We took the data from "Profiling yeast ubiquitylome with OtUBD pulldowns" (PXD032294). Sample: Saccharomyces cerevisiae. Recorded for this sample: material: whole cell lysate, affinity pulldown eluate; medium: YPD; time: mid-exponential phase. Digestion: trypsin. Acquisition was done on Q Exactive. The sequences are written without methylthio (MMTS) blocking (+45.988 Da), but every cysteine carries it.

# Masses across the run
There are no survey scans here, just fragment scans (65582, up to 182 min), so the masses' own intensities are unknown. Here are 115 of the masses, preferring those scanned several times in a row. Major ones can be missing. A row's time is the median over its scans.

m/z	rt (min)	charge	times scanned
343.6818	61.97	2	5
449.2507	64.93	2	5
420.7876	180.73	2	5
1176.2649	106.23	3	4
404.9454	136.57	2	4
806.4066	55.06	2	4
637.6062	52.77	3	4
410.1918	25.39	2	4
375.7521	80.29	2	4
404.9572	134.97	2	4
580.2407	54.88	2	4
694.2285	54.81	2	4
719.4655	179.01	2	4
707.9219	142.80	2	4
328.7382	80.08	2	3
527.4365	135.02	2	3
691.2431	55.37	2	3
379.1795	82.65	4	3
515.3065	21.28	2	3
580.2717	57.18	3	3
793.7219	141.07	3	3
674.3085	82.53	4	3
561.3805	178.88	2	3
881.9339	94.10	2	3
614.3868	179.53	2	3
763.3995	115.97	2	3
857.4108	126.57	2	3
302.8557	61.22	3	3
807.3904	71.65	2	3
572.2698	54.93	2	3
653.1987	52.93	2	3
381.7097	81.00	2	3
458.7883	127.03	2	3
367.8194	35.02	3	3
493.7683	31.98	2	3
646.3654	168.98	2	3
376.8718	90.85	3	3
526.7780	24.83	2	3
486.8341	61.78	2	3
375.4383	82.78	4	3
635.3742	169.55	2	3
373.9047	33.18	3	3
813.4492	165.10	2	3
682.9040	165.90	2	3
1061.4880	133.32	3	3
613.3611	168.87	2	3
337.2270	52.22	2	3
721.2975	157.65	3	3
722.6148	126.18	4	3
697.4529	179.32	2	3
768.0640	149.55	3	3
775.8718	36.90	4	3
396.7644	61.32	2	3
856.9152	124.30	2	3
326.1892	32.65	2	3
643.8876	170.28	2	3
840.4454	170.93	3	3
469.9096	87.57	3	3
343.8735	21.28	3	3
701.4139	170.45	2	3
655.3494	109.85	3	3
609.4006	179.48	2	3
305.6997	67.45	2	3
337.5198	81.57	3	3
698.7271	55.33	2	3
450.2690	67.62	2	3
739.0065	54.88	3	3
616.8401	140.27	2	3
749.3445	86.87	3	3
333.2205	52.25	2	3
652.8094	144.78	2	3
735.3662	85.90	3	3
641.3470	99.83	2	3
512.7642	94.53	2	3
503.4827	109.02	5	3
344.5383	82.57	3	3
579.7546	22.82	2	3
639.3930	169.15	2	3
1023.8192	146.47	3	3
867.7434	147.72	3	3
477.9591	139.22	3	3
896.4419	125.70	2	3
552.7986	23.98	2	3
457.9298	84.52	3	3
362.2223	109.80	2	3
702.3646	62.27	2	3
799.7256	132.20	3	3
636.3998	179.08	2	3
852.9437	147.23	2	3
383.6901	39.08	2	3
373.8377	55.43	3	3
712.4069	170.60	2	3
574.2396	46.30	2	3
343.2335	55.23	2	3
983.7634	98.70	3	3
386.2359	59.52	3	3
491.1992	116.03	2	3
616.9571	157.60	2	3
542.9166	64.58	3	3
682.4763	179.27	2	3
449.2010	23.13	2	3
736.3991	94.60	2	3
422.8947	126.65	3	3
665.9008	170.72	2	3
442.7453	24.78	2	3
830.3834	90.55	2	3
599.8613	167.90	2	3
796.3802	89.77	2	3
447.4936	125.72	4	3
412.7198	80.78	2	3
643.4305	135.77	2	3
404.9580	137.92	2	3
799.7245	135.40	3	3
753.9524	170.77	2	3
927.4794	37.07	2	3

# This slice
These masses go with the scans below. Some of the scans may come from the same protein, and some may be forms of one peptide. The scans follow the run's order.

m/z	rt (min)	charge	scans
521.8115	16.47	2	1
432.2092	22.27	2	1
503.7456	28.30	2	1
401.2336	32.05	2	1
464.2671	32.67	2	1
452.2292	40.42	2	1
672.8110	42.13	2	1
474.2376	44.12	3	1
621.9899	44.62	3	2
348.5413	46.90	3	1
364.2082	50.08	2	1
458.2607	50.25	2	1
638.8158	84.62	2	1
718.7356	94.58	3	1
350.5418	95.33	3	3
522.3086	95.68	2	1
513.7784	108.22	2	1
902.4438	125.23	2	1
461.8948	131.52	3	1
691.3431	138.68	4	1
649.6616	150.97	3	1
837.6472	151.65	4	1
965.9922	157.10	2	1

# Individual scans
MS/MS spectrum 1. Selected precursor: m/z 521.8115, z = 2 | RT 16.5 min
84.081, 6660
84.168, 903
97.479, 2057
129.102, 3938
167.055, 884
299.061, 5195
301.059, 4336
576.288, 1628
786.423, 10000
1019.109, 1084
Identified fragments: 786.423 = y6 | 84.081 = imm(K-NH3) | 576.288 = y4
Best candidate: KKPLYTHR [strong, 90%]
Source protein: Serine/threonine-protein kinase SCH9 (SCH9, P11792)

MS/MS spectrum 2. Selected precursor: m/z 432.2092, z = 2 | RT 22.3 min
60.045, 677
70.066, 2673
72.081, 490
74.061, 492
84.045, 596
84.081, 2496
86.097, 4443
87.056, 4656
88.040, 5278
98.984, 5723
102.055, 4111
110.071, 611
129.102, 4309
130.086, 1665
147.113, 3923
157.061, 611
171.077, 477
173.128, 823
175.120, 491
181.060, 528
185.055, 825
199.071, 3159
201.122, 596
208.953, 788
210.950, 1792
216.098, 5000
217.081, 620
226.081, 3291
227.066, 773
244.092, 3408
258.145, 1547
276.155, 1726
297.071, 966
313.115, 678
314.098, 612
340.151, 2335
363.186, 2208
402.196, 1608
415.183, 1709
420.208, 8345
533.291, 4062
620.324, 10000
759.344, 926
Identified fragments: 620.324 = y6 | 420.208 = y4 | 216.098 = a2 | 87.056 = a1 | 86.097 = imm(L/I) | 129.102 = y1-H2O | 102.055 = imm(E) | 533.291 = y5 | 147.113 = y1 | 244.092 = b2 | 226.081 = b2-H2O | 199.071 = int. ES-H2O | 84.081 = imm(K-NH3) | 363.186 = y3 | 276.155 = y2 | 130.086 = y1-NH3 | 402.196 = y4-H2O | 258.145 = y2-H2O | 173.128 = int. SL-CO | 227.066 = b2-NH3 | 313.115 = b3-H2O | 60.045 = imm(S) | 217.081 = int. ES | 314.098 = b3-NH3 | 201.122 = int. SL | 84.045 = imm(E-H2O)
Best candidate: NESLGSEK [very strong, 99%]
Source protein: Oxysterol-binding protein homolog 4 (KES1, P35844)

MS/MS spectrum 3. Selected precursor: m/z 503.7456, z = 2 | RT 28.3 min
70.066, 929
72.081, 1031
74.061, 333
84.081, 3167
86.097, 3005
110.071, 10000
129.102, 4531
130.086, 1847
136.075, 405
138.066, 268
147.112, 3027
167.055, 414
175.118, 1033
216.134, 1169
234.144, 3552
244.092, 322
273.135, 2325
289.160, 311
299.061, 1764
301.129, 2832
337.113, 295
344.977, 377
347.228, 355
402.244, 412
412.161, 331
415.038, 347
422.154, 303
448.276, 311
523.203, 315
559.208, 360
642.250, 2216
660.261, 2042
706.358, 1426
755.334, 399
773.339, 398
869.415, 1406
Identified fragments: 110.071 = imm(H) | 129.102 = y1-H2O | 234.144 = y2 | 84.081 = imm(K-NH3) | 147.112 = y1 | 86.097 = imm(L/I) | 301.129 = b2 | 273.135 = a2 | 642.250 = b5-H2O | 660.261 = b5 | 130.086 = y1-NH3 | 706.358 = y6 | 869.415 = y7 | 216.134 = y2-H2O | 136.075 = imm(Y) | 755.334 = b6-H2O | 773.339 = b6 | 559.208 = b4 | 347.228 = y3 | 74.061 = imm(T) | 412.161 = b3-H2O | 523.203 = int. YEET | 289.160 = y5++ | 448.276 = y4 | 422.154 = int. YEE
Best candidate: HYEETISK [very strong, 99%]
Source protein: Syntaxin UFE1 (UFE1, P41834)

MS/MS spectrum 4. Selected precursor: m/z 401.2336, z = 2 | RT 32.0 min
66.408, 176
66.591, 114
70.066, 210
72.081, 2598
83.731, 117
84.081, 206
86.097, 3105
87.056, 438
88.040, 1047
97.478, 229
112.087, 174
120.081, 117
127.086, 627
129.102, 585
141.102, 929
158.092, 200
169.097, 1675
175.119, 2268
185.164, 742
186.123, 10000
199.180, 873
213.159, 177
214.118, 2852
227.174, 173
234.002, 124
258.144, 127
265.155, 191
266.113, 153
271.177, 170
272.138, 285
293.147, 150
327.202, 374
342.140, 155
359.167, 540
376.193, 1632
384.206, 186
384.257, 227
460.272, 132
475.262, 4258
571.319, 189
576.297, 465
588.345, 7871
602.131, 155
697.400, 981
Identified fragments: 186.123 = a2 | 588.345 = y5 | 475.262 = y4 | 86.097 = imm(L/I) | 214.118 = b2 | 72.081 = imm(V) | 175.119 = y1 | 376.193 = y3 | 185.164 = int. VI-CO | 359.167 = y3-NH3 | 87.056 = a1 | 327.202 = b3 | 272.138 = y2-NH3 | 158.092 = y1-NH3 | 571.319 = y5-NH3 | 213.159 = int. VI | 112.087 = imm(R-NH3)
Best candidate: NVIVSNR [strong, 95%]
Source protein: Large ribosomal subunit protein uL10 (RPP0, P05317)

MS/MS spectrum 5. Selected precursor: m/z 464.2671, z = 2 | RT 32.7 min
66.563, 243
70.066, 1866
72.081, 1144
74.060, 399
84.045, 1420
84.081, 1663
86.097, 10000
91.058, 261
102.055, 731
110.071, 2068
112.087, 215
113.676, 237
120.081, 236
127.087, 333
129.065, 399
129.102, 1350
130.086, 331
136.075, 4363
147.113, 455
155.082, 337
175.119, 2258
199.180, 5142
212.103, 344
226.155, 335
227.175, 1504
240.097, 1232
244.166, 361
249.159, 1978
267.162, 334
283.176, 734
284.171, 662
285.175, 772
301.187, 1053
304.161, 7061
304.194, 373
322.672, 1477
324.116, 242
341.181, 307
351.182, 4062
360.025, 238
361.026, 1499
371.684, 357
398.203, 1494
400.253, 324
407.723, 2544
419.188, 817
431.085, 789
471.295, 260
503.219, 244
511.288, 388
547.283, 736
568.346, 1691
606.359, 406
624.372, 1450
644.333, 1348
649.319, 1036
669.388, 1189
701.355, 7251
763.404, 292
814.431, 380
Identified fragments: 86.097 = imm(L/I) | 701.355 = y6 | 304.161 = y2 | 199.180 = a2 | 351.182 = y6++ | 407.723 = y7++ | 175.119 = y1 | 70.066 = imm(P) | 84.081 = imm(K-NH3) | 227.175 = b2 | 398.203 = int. GPKD | 322.672 = y5++ | 624.372 = b6 | 84.045 = imm(E-H2O) | 644.333 = y5 | 419.188 = y3 | 547.283 = y4 | 283.176 = int. GPK | 102.055 = imm(E) | 606.359 = b6-H2O | 155.082 = int. GP | 226.155 = int. PK | 127.087 = int. GP-CO | 341.181 = int. PKD | 112.087 = imm(R-NH3)
Best candidate: LLGPKDER [very strong, 99%]
Source protein: Glutamine--tRNA ligase (GLN4, P13188)

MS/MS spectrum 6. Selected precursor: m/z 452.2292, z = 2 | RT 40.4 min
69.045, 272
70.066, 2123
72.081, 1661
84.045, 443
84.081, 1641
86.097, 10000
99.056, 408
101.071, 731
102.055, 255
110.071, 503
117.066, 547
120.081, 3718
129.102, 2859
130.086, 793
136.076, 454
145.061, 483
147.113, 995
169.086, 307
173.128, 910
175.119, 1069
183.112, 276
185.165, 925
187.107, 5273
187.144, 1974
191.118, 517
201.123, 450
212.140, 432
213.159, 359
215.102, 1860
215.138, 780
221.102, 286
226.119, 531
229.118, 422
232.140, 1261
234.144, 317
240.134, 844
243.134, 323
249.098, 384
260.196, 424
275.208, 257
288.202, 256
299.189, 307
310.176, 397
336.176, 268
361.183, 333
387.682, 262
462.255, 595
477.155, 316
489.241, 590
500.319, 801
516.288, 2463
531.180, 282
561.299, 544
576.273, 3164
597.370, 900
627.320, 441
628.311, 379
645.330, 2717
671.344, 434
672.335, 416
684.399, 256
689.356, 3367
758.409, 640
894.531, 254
Identified fragments: 86.097 = imm(L/I) | 187.107 = a2 | 689.356 = y6 | 576.273 = y5 | 215.102 = b2 | 72.081 = imm(V) | 232.140 = y2 | 175.119 = y1 | 185.165 = int. VL-CO | 173.128 = int. LS-CO | 101.071 = imm(Q) | 489.241 = y4 | 201.123 = int. LS | 84.045 = imm(E-H2O) | 671.344 = y6-H2O | 672.335 = y6-NH3 | 310.176 = b3-H2O | 213.159 = int. VL | 361.183 = y3 | 183.112 = int. LS-H2O | 336.176 = y6-H2O++ | 102.055 = imm(E)
Best candidate: DVLSQEGR [very strong, 99%]
Source protein: Serine/threonine-protein kinase SCH9 (SCH9, P11792)

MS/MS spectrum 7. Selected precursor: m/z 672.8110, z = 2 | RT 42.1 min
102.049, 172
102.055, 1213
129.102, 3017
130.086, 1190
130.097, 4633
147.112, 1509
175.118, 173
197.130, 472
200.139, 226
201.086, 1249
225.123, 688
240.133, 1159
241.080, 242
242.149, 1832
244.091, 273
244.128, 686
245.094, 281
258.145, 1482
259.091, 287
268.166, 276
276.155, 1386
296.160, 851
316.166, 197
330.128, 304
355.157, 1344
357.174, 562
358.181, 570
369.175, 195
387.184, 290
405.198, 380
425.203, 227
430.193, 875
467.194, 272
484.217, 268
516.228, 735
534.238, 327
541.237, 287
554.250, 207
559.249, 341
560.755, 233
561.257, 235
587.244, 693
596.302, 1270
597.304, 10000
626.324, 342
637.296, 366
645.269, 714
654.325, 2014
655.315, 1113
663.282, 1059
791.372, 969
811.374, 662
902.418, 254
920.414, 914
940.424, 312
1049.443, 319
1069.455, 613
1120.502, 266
Identified fragments: 129.102 = y1-H2O | 147.112 = y1 | 258.145 = y2-H2O | 276.155 = y2 | 102.055 = imm(E) | 130.086 = y1-NH3 | 663.282 = y5 | 791.372 = y6 | 920.414 = y7 | 296.160 = b3 | 516.228 = y4-H2O | 645.269 = y5-H2O | 225.123 = b2 | 811.374 = b7 | 1069.455 = b9 | 197.130 = a2 | 405.198 = y3 | 534.238 = y4 | 940.424 = b8 | 330.128 = int. AEE | 387.184 = y3-H2O | 268.166 = a3 | 1120.502 = y9 | 902.418 = y7-H2O | 561.257 = y9++ M+1 | 560.755 = y9++ | 425.203 = b4 | 554.250 = b5
Best candidate: (pyro)-QLAEEKEEEEK [very strong, 99%]
Source protein: Vacuolar protein sorting-associated protein 9 (VPS9, P54787)

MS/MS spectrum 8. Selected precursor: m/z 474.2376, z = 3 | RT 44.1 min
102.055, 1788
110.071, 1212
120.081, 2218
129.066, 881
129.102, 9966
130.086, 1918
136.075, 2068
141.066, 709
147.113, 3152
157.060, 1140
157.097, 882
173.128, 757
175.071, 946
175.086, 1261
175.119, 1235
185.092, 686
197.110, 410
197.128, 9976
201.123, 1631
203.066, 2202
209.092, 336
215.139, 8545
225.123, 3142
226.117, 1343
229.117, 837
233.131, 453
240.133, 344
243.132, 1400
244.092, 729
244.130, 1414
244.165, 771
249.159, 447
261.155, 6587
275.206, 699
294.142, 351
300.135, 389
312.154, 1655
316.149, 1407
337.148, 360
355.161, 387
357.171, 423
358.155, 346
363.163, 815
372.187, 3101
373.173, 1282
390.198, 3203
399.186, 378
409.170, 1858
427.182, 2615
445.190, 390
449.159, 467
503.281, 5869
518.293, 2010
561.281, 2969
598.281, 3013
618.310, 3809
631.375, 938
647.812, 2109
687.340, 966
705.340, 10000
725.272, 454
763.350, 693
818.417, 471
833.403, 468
Identified fragments: no ion series assigned
Best candidate: no reliable match

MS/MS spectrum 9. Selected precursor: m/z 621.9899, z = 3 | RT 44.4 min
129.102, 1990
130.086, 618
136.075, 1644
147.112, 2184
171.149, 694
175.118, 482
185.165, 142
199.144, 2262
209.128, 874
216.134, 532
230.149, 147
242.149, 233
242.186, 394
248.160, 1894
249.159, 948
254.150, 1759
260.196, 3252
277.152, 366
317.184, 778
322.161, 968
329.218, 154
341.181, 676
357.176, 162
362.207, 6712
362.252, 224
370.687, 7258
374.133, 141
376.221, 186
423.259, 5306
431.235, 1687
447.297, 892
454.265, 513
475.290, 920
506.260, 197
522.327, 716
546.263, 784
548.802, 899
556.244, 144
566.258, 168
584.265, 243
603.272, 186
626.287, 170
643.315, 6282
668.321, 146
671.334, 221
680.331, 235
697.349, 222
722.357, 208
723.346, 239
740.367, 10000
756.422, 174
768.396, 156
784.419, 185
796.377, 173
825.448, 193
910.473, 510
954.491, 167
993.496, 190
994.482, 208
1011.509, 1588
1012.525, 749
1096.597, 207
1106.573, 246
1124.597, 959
Identified fragments: no ion series assigned
Best candidate: unassigned

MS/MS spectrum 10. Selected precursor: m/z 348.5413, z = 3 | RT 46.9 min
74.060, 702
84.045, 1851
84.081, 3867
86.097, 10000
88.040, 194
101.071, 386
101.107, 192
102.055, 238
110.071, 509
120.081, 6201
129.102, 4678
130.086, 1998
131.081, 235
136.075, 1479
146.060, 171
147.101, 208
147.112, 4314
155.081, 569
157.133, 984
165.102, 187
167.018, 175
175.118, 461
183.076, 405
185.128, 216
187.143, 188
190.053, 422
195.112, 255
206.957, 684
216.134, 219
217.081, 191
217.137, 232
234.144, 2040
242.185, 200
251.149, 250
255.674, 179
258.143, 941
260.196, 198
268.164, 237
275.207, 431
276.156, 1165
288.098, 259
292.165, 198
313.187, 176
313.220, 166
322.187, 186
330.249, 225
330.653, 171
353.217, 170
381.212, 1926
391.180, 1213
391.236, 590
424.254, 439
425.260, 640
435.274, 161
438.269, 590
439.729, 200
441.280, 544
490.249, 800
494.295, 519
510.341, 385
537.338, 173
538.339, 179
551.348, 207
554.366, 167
Identified fragments: 86.097 = imm(L/I) | 129.102 = y1-H2O | 147.112 = y1 | 84.081 = imm(K-NH3) | 130.086 = y1-NH3 | 84.045 = imm(E-H2O) | 391.180 = y3 | 276.156 = y2 | 258.143 = y2-H2O | 490.249 = y4 | 74.060 = y1++ | 441.280 = b4 | 424.254 = b4-NH3 | 101.071 = imm(Q) | 102.055 = imm(E) | 242.185 = b2 | 88.040 = imm(D) | 101.107 = a1 | 313.187 = int. IAQ | 537.338 = b5-NH3 | 554.366 = b5 | 313.220 = b3
Best candidate: KIAQLVDEK [very strong, 99%]
Source protein: Glutamine--tRNA ligase (GLN4, P13188)

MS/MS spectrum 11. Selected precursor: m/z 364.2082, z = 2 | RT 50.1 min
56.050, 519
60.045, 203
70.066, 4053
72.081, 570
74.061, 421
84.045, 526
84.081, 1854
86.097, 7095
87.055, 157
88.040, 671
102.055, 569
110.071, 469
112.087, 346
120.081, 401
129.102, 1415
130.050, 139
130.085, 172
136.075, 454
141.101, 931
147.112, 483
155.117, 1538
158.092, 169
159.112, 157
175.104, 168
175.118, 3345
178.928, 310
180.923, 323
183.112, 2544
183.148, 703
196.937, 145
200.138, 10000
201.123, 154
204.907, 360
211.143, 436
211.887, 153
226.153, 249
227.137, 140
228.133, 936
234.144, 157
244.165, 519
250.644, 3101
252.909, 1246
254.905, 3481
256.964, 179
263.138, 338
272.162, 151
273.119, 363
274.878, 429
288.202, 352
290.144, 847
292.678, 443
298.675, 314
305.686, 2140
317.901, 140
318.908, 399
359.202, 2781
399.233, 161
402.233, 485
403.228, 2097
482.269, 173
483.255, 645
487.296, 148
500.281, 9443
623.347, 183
Identified fragments: 86.097 = imm(L/I) | 70.066 = imm(P) | 175.118 = y1 | 359.202 = y3 | 244.165 = a3 | 112.087 = imm(R-NH3) | 60.045 = a1 | 623.347 = y6-NH3 | 158.092 = y1-NH3 | 272.162 = b3
Best candidate: SAIPSPR [weak, 50%]
Source protein: Kinesin-related protein SMY1 (SMY1, P32364), if the peptide is right

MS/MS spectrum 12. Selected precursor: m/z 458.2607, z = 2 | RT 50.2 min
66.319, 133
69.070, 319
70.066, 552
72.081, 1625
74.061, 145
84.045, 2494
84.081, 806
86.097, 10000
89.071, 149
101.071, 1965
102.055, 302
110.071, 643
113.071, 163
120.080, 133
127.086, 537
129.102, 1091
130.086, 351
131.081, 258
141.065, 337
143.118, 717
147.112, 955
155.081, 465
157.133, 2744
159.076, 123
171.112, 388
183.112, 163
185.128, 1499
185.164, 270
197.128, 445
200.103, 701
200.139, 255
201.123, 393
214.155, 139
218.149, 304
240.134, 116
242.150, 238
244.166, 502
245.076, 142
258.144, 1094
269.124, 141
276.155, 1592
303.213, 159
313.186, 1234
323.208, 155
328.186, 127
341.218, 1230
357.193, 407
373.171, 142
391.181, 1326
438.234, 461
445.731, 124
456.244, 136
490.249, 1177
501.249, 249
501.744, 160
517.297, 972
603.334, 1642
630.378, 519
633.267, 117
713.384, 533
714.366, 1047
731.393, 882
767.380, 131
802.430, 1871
Relative to scan 10, this peptide measures about 128.10 Da lighter. Shared peaks include that scan's y1, y2, y3 and y4. Moved by the same mass: that scan's b3 to 185.128 (b2 here), b4 to 313.186 (b3 here).
Identified fragments: 86.097 = imm(L/I) | 157.133 = a2 | 84.045 = imm(E-H2O) | 101.071 = imm(Q) | 802.430 = y7 | 603.334 = y5 | 72.081 = imm(V) | 276.155 = y2 | 185.128 = b2 | 391.181 = y3 | 313.186 = b3 | 341.218 = int. QLV | 490.249 = y4 | 258.144 = y2-H2O | 129.102 = y1-H2O | 714.366 = y6-NH3 | 147.112 = y1 | 731.393 = y6 | 84.081 = imm(K-NH3) | 200.103 = int. AQ | 713.384 = y6-H2O | 357.193 = y6-H2O++ | 130.086 = y1-NH3 | 102.055 = imm(E) | 242.150 = int. QL | 373.171 = y3-H2O | 245.076 = int. DE | 214.155 = int. QL-CO | 456.244 = int. QLVD | 328.186 = int. LVD
Best candidate: IAQLVDEK [very strong, 99%]
Source protein: Glutamine--tRNA ligase (GLN4, P13188)

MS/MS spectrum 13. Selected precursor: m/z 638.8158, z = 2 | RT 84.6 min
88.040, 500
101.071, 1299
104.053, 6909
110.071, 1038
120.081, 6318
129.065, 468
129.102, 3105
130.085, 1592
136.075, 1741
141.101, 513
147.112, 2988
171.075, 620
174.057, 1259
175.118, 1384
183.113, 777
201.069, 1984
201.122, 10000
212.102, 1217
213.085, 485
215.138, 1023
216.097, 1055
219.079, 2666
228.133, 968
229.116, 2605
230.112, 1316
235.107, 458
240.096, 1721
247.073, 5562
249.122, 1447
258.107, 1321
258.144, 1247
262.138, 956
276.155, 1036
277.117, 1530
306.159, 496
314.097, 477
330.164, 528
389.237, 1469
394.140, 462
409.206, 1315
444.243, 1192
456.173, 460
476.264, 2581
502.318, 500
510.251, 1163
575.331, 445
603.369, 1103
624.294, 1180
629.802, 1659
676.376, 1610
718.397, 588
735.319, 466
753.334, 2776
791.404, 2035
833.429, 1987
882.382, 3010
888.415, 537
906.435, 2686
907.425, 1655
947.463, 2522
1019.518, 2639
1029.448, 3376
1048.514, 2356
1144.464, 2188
Identified fragments: 201.122 = a2 | 129.102 = y1-H2O | 147.112 = y1 | 229.116 = b2 | 947.463 = y8 | 1048.514 = y9 | 833.429 = y7 | 629.802 = prec-H2O++ | 130.085 = y1-NH3 | 389.237 = y3 | 258.144 = y2-H2O | 603.369 = y5 | 276.155 = y2 | 718.397 = y6 | 330.164 = b3 | 88.040 = a1 | 502.318 = y4
Best candidate: DLTNDDTLLEK [very strong, 99%]
Source protein: Vacuolar protein sorting-associated protein 9 (VPS9, P54787)

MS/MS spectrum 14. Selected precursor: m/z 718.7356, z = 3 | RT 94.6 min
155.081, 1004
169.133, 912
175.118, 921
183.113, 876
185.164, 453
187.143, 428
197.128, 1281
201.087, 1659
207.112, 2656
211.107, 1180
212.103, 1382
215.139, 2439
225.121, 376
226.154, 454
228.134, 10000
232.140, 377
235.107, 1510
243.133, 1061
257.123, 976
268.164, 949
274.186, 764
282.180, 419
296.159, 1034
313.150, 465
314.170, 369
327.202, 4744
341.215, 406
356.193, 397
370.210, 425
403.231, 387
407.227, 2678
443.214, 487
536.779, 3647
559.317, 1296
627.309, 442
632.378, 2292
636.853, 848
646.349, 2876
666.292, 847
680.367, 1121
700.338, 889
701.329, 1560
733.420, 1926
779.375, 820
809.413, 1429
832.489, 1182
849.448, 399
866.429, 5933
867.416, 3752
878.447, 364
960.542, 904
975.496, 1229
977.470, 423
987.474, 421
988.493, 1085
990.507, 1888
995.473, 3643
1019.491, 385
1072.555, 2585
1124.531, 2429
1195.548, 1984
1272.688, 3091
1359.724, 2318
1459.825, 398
Identified fragments: 228.134 = b2 | 327.202 = b3 | 1272.688 = y11 | 407.227 = y3 | 1359.724 = y12 | 632.378 = y5 | 733.420 = y6 | 832.489 = y7 | 211.107 = b2-NH3 | 680.367 = y12++ | 257.123 = int. QGA | 268.164 = y4++ | 960.542 = y8 | 636.853 = y11++ | 313.150 = int. PSQ | 370.210 = int. LQGA | 341.215 = int. VLQ | 849.448 = y16-NH3++ | 356.193 = int. QQV
Best candidate: LNVLQGAVSPSQQVTPKPYK [very strong, 99%]
Source protein: Morphogenesis-related protein MSB1 (MSB1, P21339)

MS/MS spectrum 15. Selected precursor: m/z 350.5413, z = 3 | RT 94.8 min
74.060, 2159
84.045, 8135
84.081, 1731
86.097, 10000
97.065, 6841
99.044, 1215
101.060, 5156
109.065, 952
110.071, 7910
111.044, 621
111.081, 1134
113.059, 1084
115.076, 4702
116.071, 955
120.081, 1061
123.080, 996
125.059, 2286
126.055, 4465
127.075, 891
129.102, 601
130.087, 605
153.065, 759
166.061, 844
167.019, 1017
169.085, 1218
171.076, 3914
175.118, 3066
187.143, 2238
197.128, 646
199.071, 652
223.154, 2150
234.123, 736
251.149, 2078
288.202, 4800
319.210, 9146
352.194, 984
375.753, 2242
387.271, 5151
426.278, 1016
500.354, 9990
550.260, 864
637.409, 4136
Identified fragments: no ion series assigned
Best candidate: unknown

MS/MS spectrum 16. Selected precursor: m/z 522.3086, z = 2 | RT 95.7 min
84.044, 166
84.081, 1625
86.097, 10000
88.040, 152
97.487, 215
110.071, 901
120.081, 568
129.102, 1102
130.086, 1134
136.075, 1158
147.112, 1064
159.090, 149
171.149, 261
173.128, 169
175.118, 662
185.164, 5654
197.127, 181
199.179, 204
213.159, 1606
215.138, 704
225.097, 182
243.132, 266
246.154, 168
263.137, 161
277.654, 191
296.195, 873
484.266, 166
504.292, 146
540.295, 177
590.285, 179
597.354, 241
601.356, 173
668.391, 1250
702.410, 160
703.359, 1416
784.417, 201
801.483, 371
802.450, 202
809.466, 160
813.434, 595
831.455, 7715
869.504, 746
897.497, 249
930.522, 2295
Identified fragments: 86.097 = imm(L/I) | 930.522 = y8 | 215.138 = a2 | 175.118 = y1 | 801.483 = y7 | 243.132 = b2 | 601.356 = y5 | 246.154 = y2 | 84.044 = imm(E-H2O) | 702.410 = y6
Best candidate: LEVTIIEAR [moderate, 80%]
Source protein: Serine/threonine-protein kinase SCH9 (SCH9, P11792), if the peptide is right

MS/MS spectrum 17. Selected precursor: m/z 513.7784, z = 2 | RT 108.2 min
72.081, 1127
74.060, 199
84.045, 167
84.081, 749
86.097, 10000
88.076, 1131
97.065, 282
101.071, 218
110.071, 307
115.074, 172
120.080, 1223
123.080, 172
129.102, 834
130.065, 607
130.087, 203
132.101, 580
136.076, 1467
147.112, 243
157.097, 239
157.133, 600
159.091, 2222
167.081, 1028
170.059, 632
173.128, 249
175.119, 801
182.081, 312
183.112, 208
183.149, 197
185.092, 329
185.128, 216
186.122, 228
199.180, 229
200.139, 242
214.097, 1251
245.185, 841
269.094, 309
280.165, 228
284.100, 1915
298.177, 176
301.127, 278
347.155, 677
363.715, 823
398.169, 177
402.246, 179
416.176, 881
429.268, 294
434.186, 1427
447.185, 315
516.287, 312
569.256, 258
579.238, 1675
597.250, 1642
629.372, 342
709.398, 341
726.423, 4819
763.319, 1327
Identified fragments: 86.097 = imm(L/I) | 726.423 = y6 | 159.091 = imm(W) | 284.100 = b2-NH3 | 363.715 = y6++ | 175.119 = y1 | 629.372 = y5 | 709.398 = y6-NH3 | 516.287 = y4 | 301.127 = b2 | 402.246 = y3
Best candidate: WNPLNNLR [very strong, 99%]
Source protein: Morphogenesis-related protein MSB1 (MSB1, P21339)

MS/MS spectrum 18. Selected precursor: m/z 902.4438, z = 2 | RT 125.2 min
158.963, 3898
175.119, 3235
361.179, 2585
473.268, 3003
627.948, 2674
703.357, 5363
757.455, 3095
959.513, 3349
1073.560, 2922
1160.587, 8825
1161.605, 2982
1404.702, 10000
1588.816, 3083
Identified fragments: 1404.702 = y13 | 1160.587 = y11 | 959.513 = y9 | 175.119 = y1 | 757.455 = y7 | 1588.816 = y15 | 1073.560 = y10 | 361.179 = y3
Best candidate: NTPSPFSNSDGLLLGER [very strong, 99%]
Source protein: Golgi/endosome-localized DSC protein 1 (GLD1, Q06104)

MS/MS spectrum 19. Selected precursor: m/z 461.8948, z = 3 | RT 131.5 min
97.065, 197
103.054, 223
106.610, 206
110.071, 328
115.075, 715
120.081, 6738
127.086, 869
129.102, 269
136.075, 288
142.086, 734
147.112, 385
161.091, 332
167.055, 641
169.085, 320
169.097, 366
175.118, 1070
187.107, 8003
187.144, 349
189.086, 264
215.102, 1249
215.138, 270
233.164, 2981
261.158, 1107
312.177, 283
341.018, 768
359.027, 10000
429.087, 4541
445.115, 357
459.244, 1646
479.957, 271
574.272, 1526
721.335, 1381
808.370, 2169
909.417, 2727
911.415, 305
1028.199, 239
Identified fragments: 187.107 = a2 | 120.081 = imm(F) | 233.164 = int. FL-CO | 909.417 = y7 | 808.370 = y6 | 459.244 = y3 | 574.272 = y4 | 721.335 = y5 | 215.102 = b2 | 261.158 = int. FL | 175.118 = y1 | 187.144 = int. LT-CO | 161.091 = int. TS-CO | 110.071 = imm(H) | 312.177 = y2 | 215.138 = int. LT | 189.086 = int. TS
Best candidate: DVFLTSFDFHR [very strong, 99%]
Source protein: Polyphosphatidylinositol phosphatase INP52 (INP52, P50942)

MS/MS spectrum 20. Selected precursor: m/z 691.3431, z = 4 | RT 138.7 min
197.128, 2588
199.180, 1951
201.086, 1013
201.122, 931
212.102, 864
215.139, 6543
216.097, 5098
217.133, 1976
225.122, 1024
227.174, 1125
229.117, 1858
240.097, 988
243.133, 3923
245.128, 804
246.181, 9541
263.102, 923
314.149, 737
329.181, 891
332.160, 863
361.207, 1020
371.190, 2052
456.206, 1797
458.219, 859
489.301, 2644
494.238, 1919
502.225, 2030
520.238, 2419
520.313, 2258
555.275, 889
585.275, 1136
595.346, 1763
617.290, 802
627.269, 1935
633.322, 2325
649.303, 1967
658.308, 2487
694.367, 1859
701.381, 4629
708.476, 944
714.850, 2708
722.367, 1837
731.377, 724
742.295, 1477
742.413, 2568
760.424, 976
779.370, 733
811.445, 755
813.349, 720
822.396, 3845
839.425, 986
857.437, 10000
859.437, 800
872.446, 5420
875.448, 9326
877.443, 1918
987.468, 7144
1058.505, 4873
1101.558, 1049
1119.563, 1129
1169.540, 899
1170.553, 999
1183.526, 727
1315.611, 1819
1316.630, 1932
Identified fragments: 857.437 = b7-H2O | 246.181 = y2 | 875.448 = b7 | 987.468 = y9 | 215.139 = a2 | 872.446 = y8 | 216.097 = int. SQ | 1058.505 = y10 | 701.381 = y6 | 243.133 = b2 | 822.396 = y15++ | 714.850 = y13++ | 489.301 = y4 | 742.413 = b6-H2O | 658.308 = y12++ | 520.238 = int. KEFD | 371.190 = int. QLE | 217.133 = int. PF-CO | 649.303 = y12-H2O++ | 199.180 = int. IL-CO | 494.238 = y9++ | 1315.611 = y12 | 456.206 = int. PDKD | 595.346 = b5-H2O | 585.275 = y11-NH3++ | 1119.563 = b9 | 227.174 = int. IL | 1101.558 = b9-H2O | 225.122 = b2-H2O | 361.207 = y3 | 1170.553 = y11-NH3 M+1 | 760.424 = b6 | 263.102 = int. FD | 1169.540 = y11-NH3 | 329.181 = int. SQL | 555.275 = int. PDKDV | 212.102 = int. NP | 332.160 = int. PFS | 245.128 = int. PF | 314.149 = int. PFS-H2O
Best candidate: EILKEFDPFSQLEQAN(deam)GNPDKDVK [very strong, 99%]
Source protein: Vacuolar protein sorting-associated protein 9 (VPS9, P54787)

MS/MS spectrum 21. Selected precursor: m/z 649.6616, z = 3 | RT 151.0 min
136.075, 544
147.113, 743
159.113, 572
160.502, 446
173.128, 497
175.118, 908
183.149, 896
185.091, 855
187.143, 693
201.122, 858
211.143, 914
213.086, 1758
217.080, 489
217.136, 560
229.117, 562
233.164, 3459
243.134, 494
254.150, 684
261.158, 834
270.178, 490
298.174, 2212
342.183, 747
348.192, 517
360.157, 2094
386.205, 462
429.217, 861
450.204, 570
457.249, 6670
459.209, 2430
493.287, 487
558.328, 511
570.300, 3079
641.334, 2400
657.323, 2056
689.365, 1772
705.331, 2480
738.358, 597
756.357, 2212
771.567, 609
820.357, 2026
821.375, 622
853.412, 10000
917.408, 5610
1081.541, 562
Identified fragments: 853.412 = y8-CH4SO | 457.249 = y4 | 917.408 = y8 | 233.164 = a2 | 705.331 = y6 | 459.209 = y8++ | 641.334 = y6-CH4SO | 298.174 = int. ISP | 756.357 = y7-CH4SO | 360.157 = int. MLD | 820.357 = y7 | 689.365 = b6 | 213.086 = int. PD | 211.143 = int. PI | 175.118 = y1 | 183.149 = int. PI-CO | 429.217 = int. SPIM | 201.122 = int. IS | 185.091 = int. SP | 261.158 = b2 | 342.183 = int. PIM | 450.204 = y8-H2O++ | 229.117 = int. LD | 348.192 = b3 | 558.328 = b5 | 173.128 = int. IS-CO | 217.080 = int. DT
Best candidate: FISPIMLDIPDTM(ox)PNAR [very strong, 99%]
Source protein: Vacuolar protein sorting-associated protein 9 (VPS9, P54787)

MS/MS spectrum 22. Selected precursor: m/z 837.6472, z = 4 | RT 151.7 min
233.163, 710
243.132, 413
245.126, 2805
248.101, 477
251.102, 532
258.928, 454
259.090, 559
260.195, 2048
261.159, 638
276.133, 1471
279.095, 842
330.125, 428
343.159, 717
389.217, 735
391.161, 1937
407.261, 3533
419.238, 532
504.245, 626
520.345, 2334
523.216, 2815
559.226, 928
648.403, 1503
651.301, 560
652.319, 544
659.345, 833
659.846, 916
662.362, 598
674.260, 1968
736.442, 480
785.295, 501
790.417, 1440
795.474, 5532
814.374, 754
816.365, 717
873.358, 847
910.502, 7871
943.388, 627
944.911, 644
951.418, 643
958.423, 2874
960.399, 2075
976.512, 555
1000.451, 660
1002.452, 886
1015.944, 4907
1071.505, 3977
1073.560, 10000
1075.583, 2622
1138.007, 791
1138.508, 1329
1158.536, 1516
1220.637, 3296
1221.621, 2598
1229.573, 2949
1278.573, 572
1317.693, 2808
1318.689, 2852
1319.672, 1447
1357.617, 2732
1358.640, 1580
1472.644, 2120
Identified fragments: 1073.560 = y8 | 910.502 = y7 | 795.474 = y6 | 1015.944 = b19++ | 1071.505 = b10 | 407.261 = y3 | 1220.637 = y9 | 1229.573 = b12 | 958.423 = b9 | 1318.689 = y10 M+1 | 523.216 = int. PFYD | 1317.693 = y10 | 245.126 = int. PF | 1357.617 = b13 | 520.345 = y4 | 1472.644 = b14 | 260.195 = y2 | 391.161 = int. DFQ | 1158.536 = b11 | 648.403 = y5 | 276.133 = int. FQ | 1138.508 = b21++ M+1 | 659.846 = y10++ M+1 | 279.095 = int. YD | 659.345 = y10++ | 1138.007 = b21++ | 389.217 = int. FQI | 343.159 = b4 | 233.163 = int. IF-CO | 951.418 = b18++ | 261.159 = int. IF | 504.245 = int. DFQI | 259.090 = int. EE | 251.102 = int. YD-CO | 330.125 = int. AEE
Best candidate: AAAEETNRDISAQDKGDEEPFYDFQIFIK [very strong, 99%]
Source protein: Vacuolar protein sorting-associated protein 9 (VPS9, P54787)

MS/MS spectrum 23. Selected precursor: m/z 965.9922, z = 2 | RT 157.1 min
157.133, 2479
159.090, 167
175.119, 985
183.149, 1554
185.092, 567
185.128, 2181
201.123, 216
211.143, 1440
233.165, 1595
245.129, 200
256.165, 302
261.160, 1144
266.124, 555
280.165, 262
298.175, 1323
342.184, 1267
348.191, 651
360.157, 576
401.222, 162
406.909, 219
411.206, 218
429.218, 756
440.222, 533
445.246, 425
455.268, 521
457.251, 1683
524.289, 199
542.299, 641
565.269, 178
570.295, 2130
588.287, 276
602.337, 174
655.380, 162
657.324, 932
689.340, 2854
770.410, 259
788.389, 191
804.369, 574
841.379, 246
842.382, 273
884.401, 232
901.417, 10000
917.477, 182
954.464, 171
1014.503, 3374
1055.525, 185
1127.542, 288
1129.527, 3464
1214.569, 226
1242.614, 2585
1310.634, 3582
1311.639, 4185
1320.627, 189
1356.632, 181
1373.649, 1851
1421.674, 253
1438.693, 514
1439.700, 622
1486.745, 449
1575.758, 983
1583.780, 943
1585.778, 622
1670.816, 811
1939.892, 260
Compared with scan 21, this peptide measures about 15.99 Da lighter. Recurring here: scan 21's b2, b3, y1 and y4. Moved by the same mass: scan 21's y6 to 689.340, y7 to 804.369, y8 to 901.417.
Identified fragments: 901.417 = y8 | 1129.527 = y10 | 1014.503 = y9 | 689.340 = y6 | 1242.614 = y11 | 570.295 = int. PIMLD | 1373.649 = y12 | 457.251 = y4 | 233.165 = a2 | 183.149 = int. PI-CO | 211.143 = int. PI | 298.175 = int. ISP | 342.184 = int. PIM | 261.160 = b2 | 175.119 = y1 | 1583.780 = y14 | 1670.816 = y15 | 429.218 = int. SPIM | 348.191 = b3 | 360.157 = int. MLD | 804.369 = y7 | 185.092 = int. SP | 440.222 = y4-NH3 | 455.268 = int. PIML | 1486.745 = y13 | 445.246 = b4 | 588.287 = y5 | 280.165 = int. ISP-H2O | 884.401 = y8-NH3 | 201.123 = int. IS | 245.129 = int. IM | 917.477 = b8 | 1356.632 = y12-NH3 | 565.269 = y10++
Best candidate: FISPIMLDIPDTMPNAR [very strong, 99%]
Source protein: Vacuolar protein sorting-associated protein 9 (VPS9, P54787)

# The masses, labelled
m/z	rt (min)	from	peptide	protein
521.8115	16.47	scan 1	KKPLYTHR	SCH9
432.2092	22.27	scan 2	NESLGSEK	KES1
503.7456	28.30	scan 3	HYEETISK	UFE1
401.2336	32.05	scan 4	NVIVSNR	RPP0
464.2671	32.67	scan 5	LLGPKDER	GLN4
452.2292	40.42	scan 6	DVLSQEGR	SCH9
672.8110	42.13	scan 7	(pyro)-QLAEEKEEEEK	VPS9
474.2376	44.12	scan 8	unknown	-
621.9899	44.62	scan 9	unknown	-
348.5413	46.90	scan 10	KIAQLVDEK	GLN4
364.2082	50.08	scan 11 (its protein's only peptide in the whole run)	SAIPSPR (uncertain)	SMY1, if the peptide is right (rests on one peptide)
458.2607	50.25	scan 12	IAQLVDEK	GLN4
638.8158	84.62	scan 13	DLTNDDTLLEK	VPS9
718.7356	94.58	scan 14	LNVLQGAVSPSQQVTPKPYK	MSB1
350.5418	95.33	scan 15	unknown	-
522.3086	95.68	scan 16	LEVTIIEAR (uncertain)	SCH9, if the peptide is right
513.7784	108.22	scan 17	WNPLNNLR	MSB1
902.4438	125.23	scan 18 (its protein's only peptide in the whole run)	NTPSPFSNSDGLLLGER	GLD1 (rests on one peptide)
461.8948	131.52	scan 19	DVFLTSFDFHR	INP52
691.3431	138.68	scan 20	EILKEFDPFSQLEQAN(deam)GNPDKDVK	VPS9
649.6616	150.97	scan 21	FISPIMLDIPDTM(ox)PNAR	VPS9
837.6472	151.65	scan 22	AAAEETNRDISAQDKGDEEPFYDFQIFIK	VPS9
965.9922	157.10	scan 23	FISPIMLDIPDTMPNAR	VPS9

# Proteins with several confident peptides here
- Scans 1 and 6: 2 peptides of Serine/threonine-protein kinase SCH9 (SCH9, P11792). These scans cover residues 280-287 and 634-641 of its 824 residues. Scan 16 may belong here too.
- Scans 5, 10 and 12: 3 peptides of Glutamine--tRNA ligase (GLN4, P13188). These scans cover residues 177-184 and 500-508 of its 809 residues.
- Scans 7, 13, 20, 21, 22 and 23: 5 peptides of Vacuolar protein sorting-associated protein 9 (VPS9, P54787). These scans cover residues 8-31, 40-68, 169-179, 185-201 and 329-339 of its 451 residues.
- Scans 14 and 17: 2 peptides of Morphogenesis-related protein MSB1 (MSB1, P21339). These scans cover residues 574-581 and 808-827 of its 1137 residues.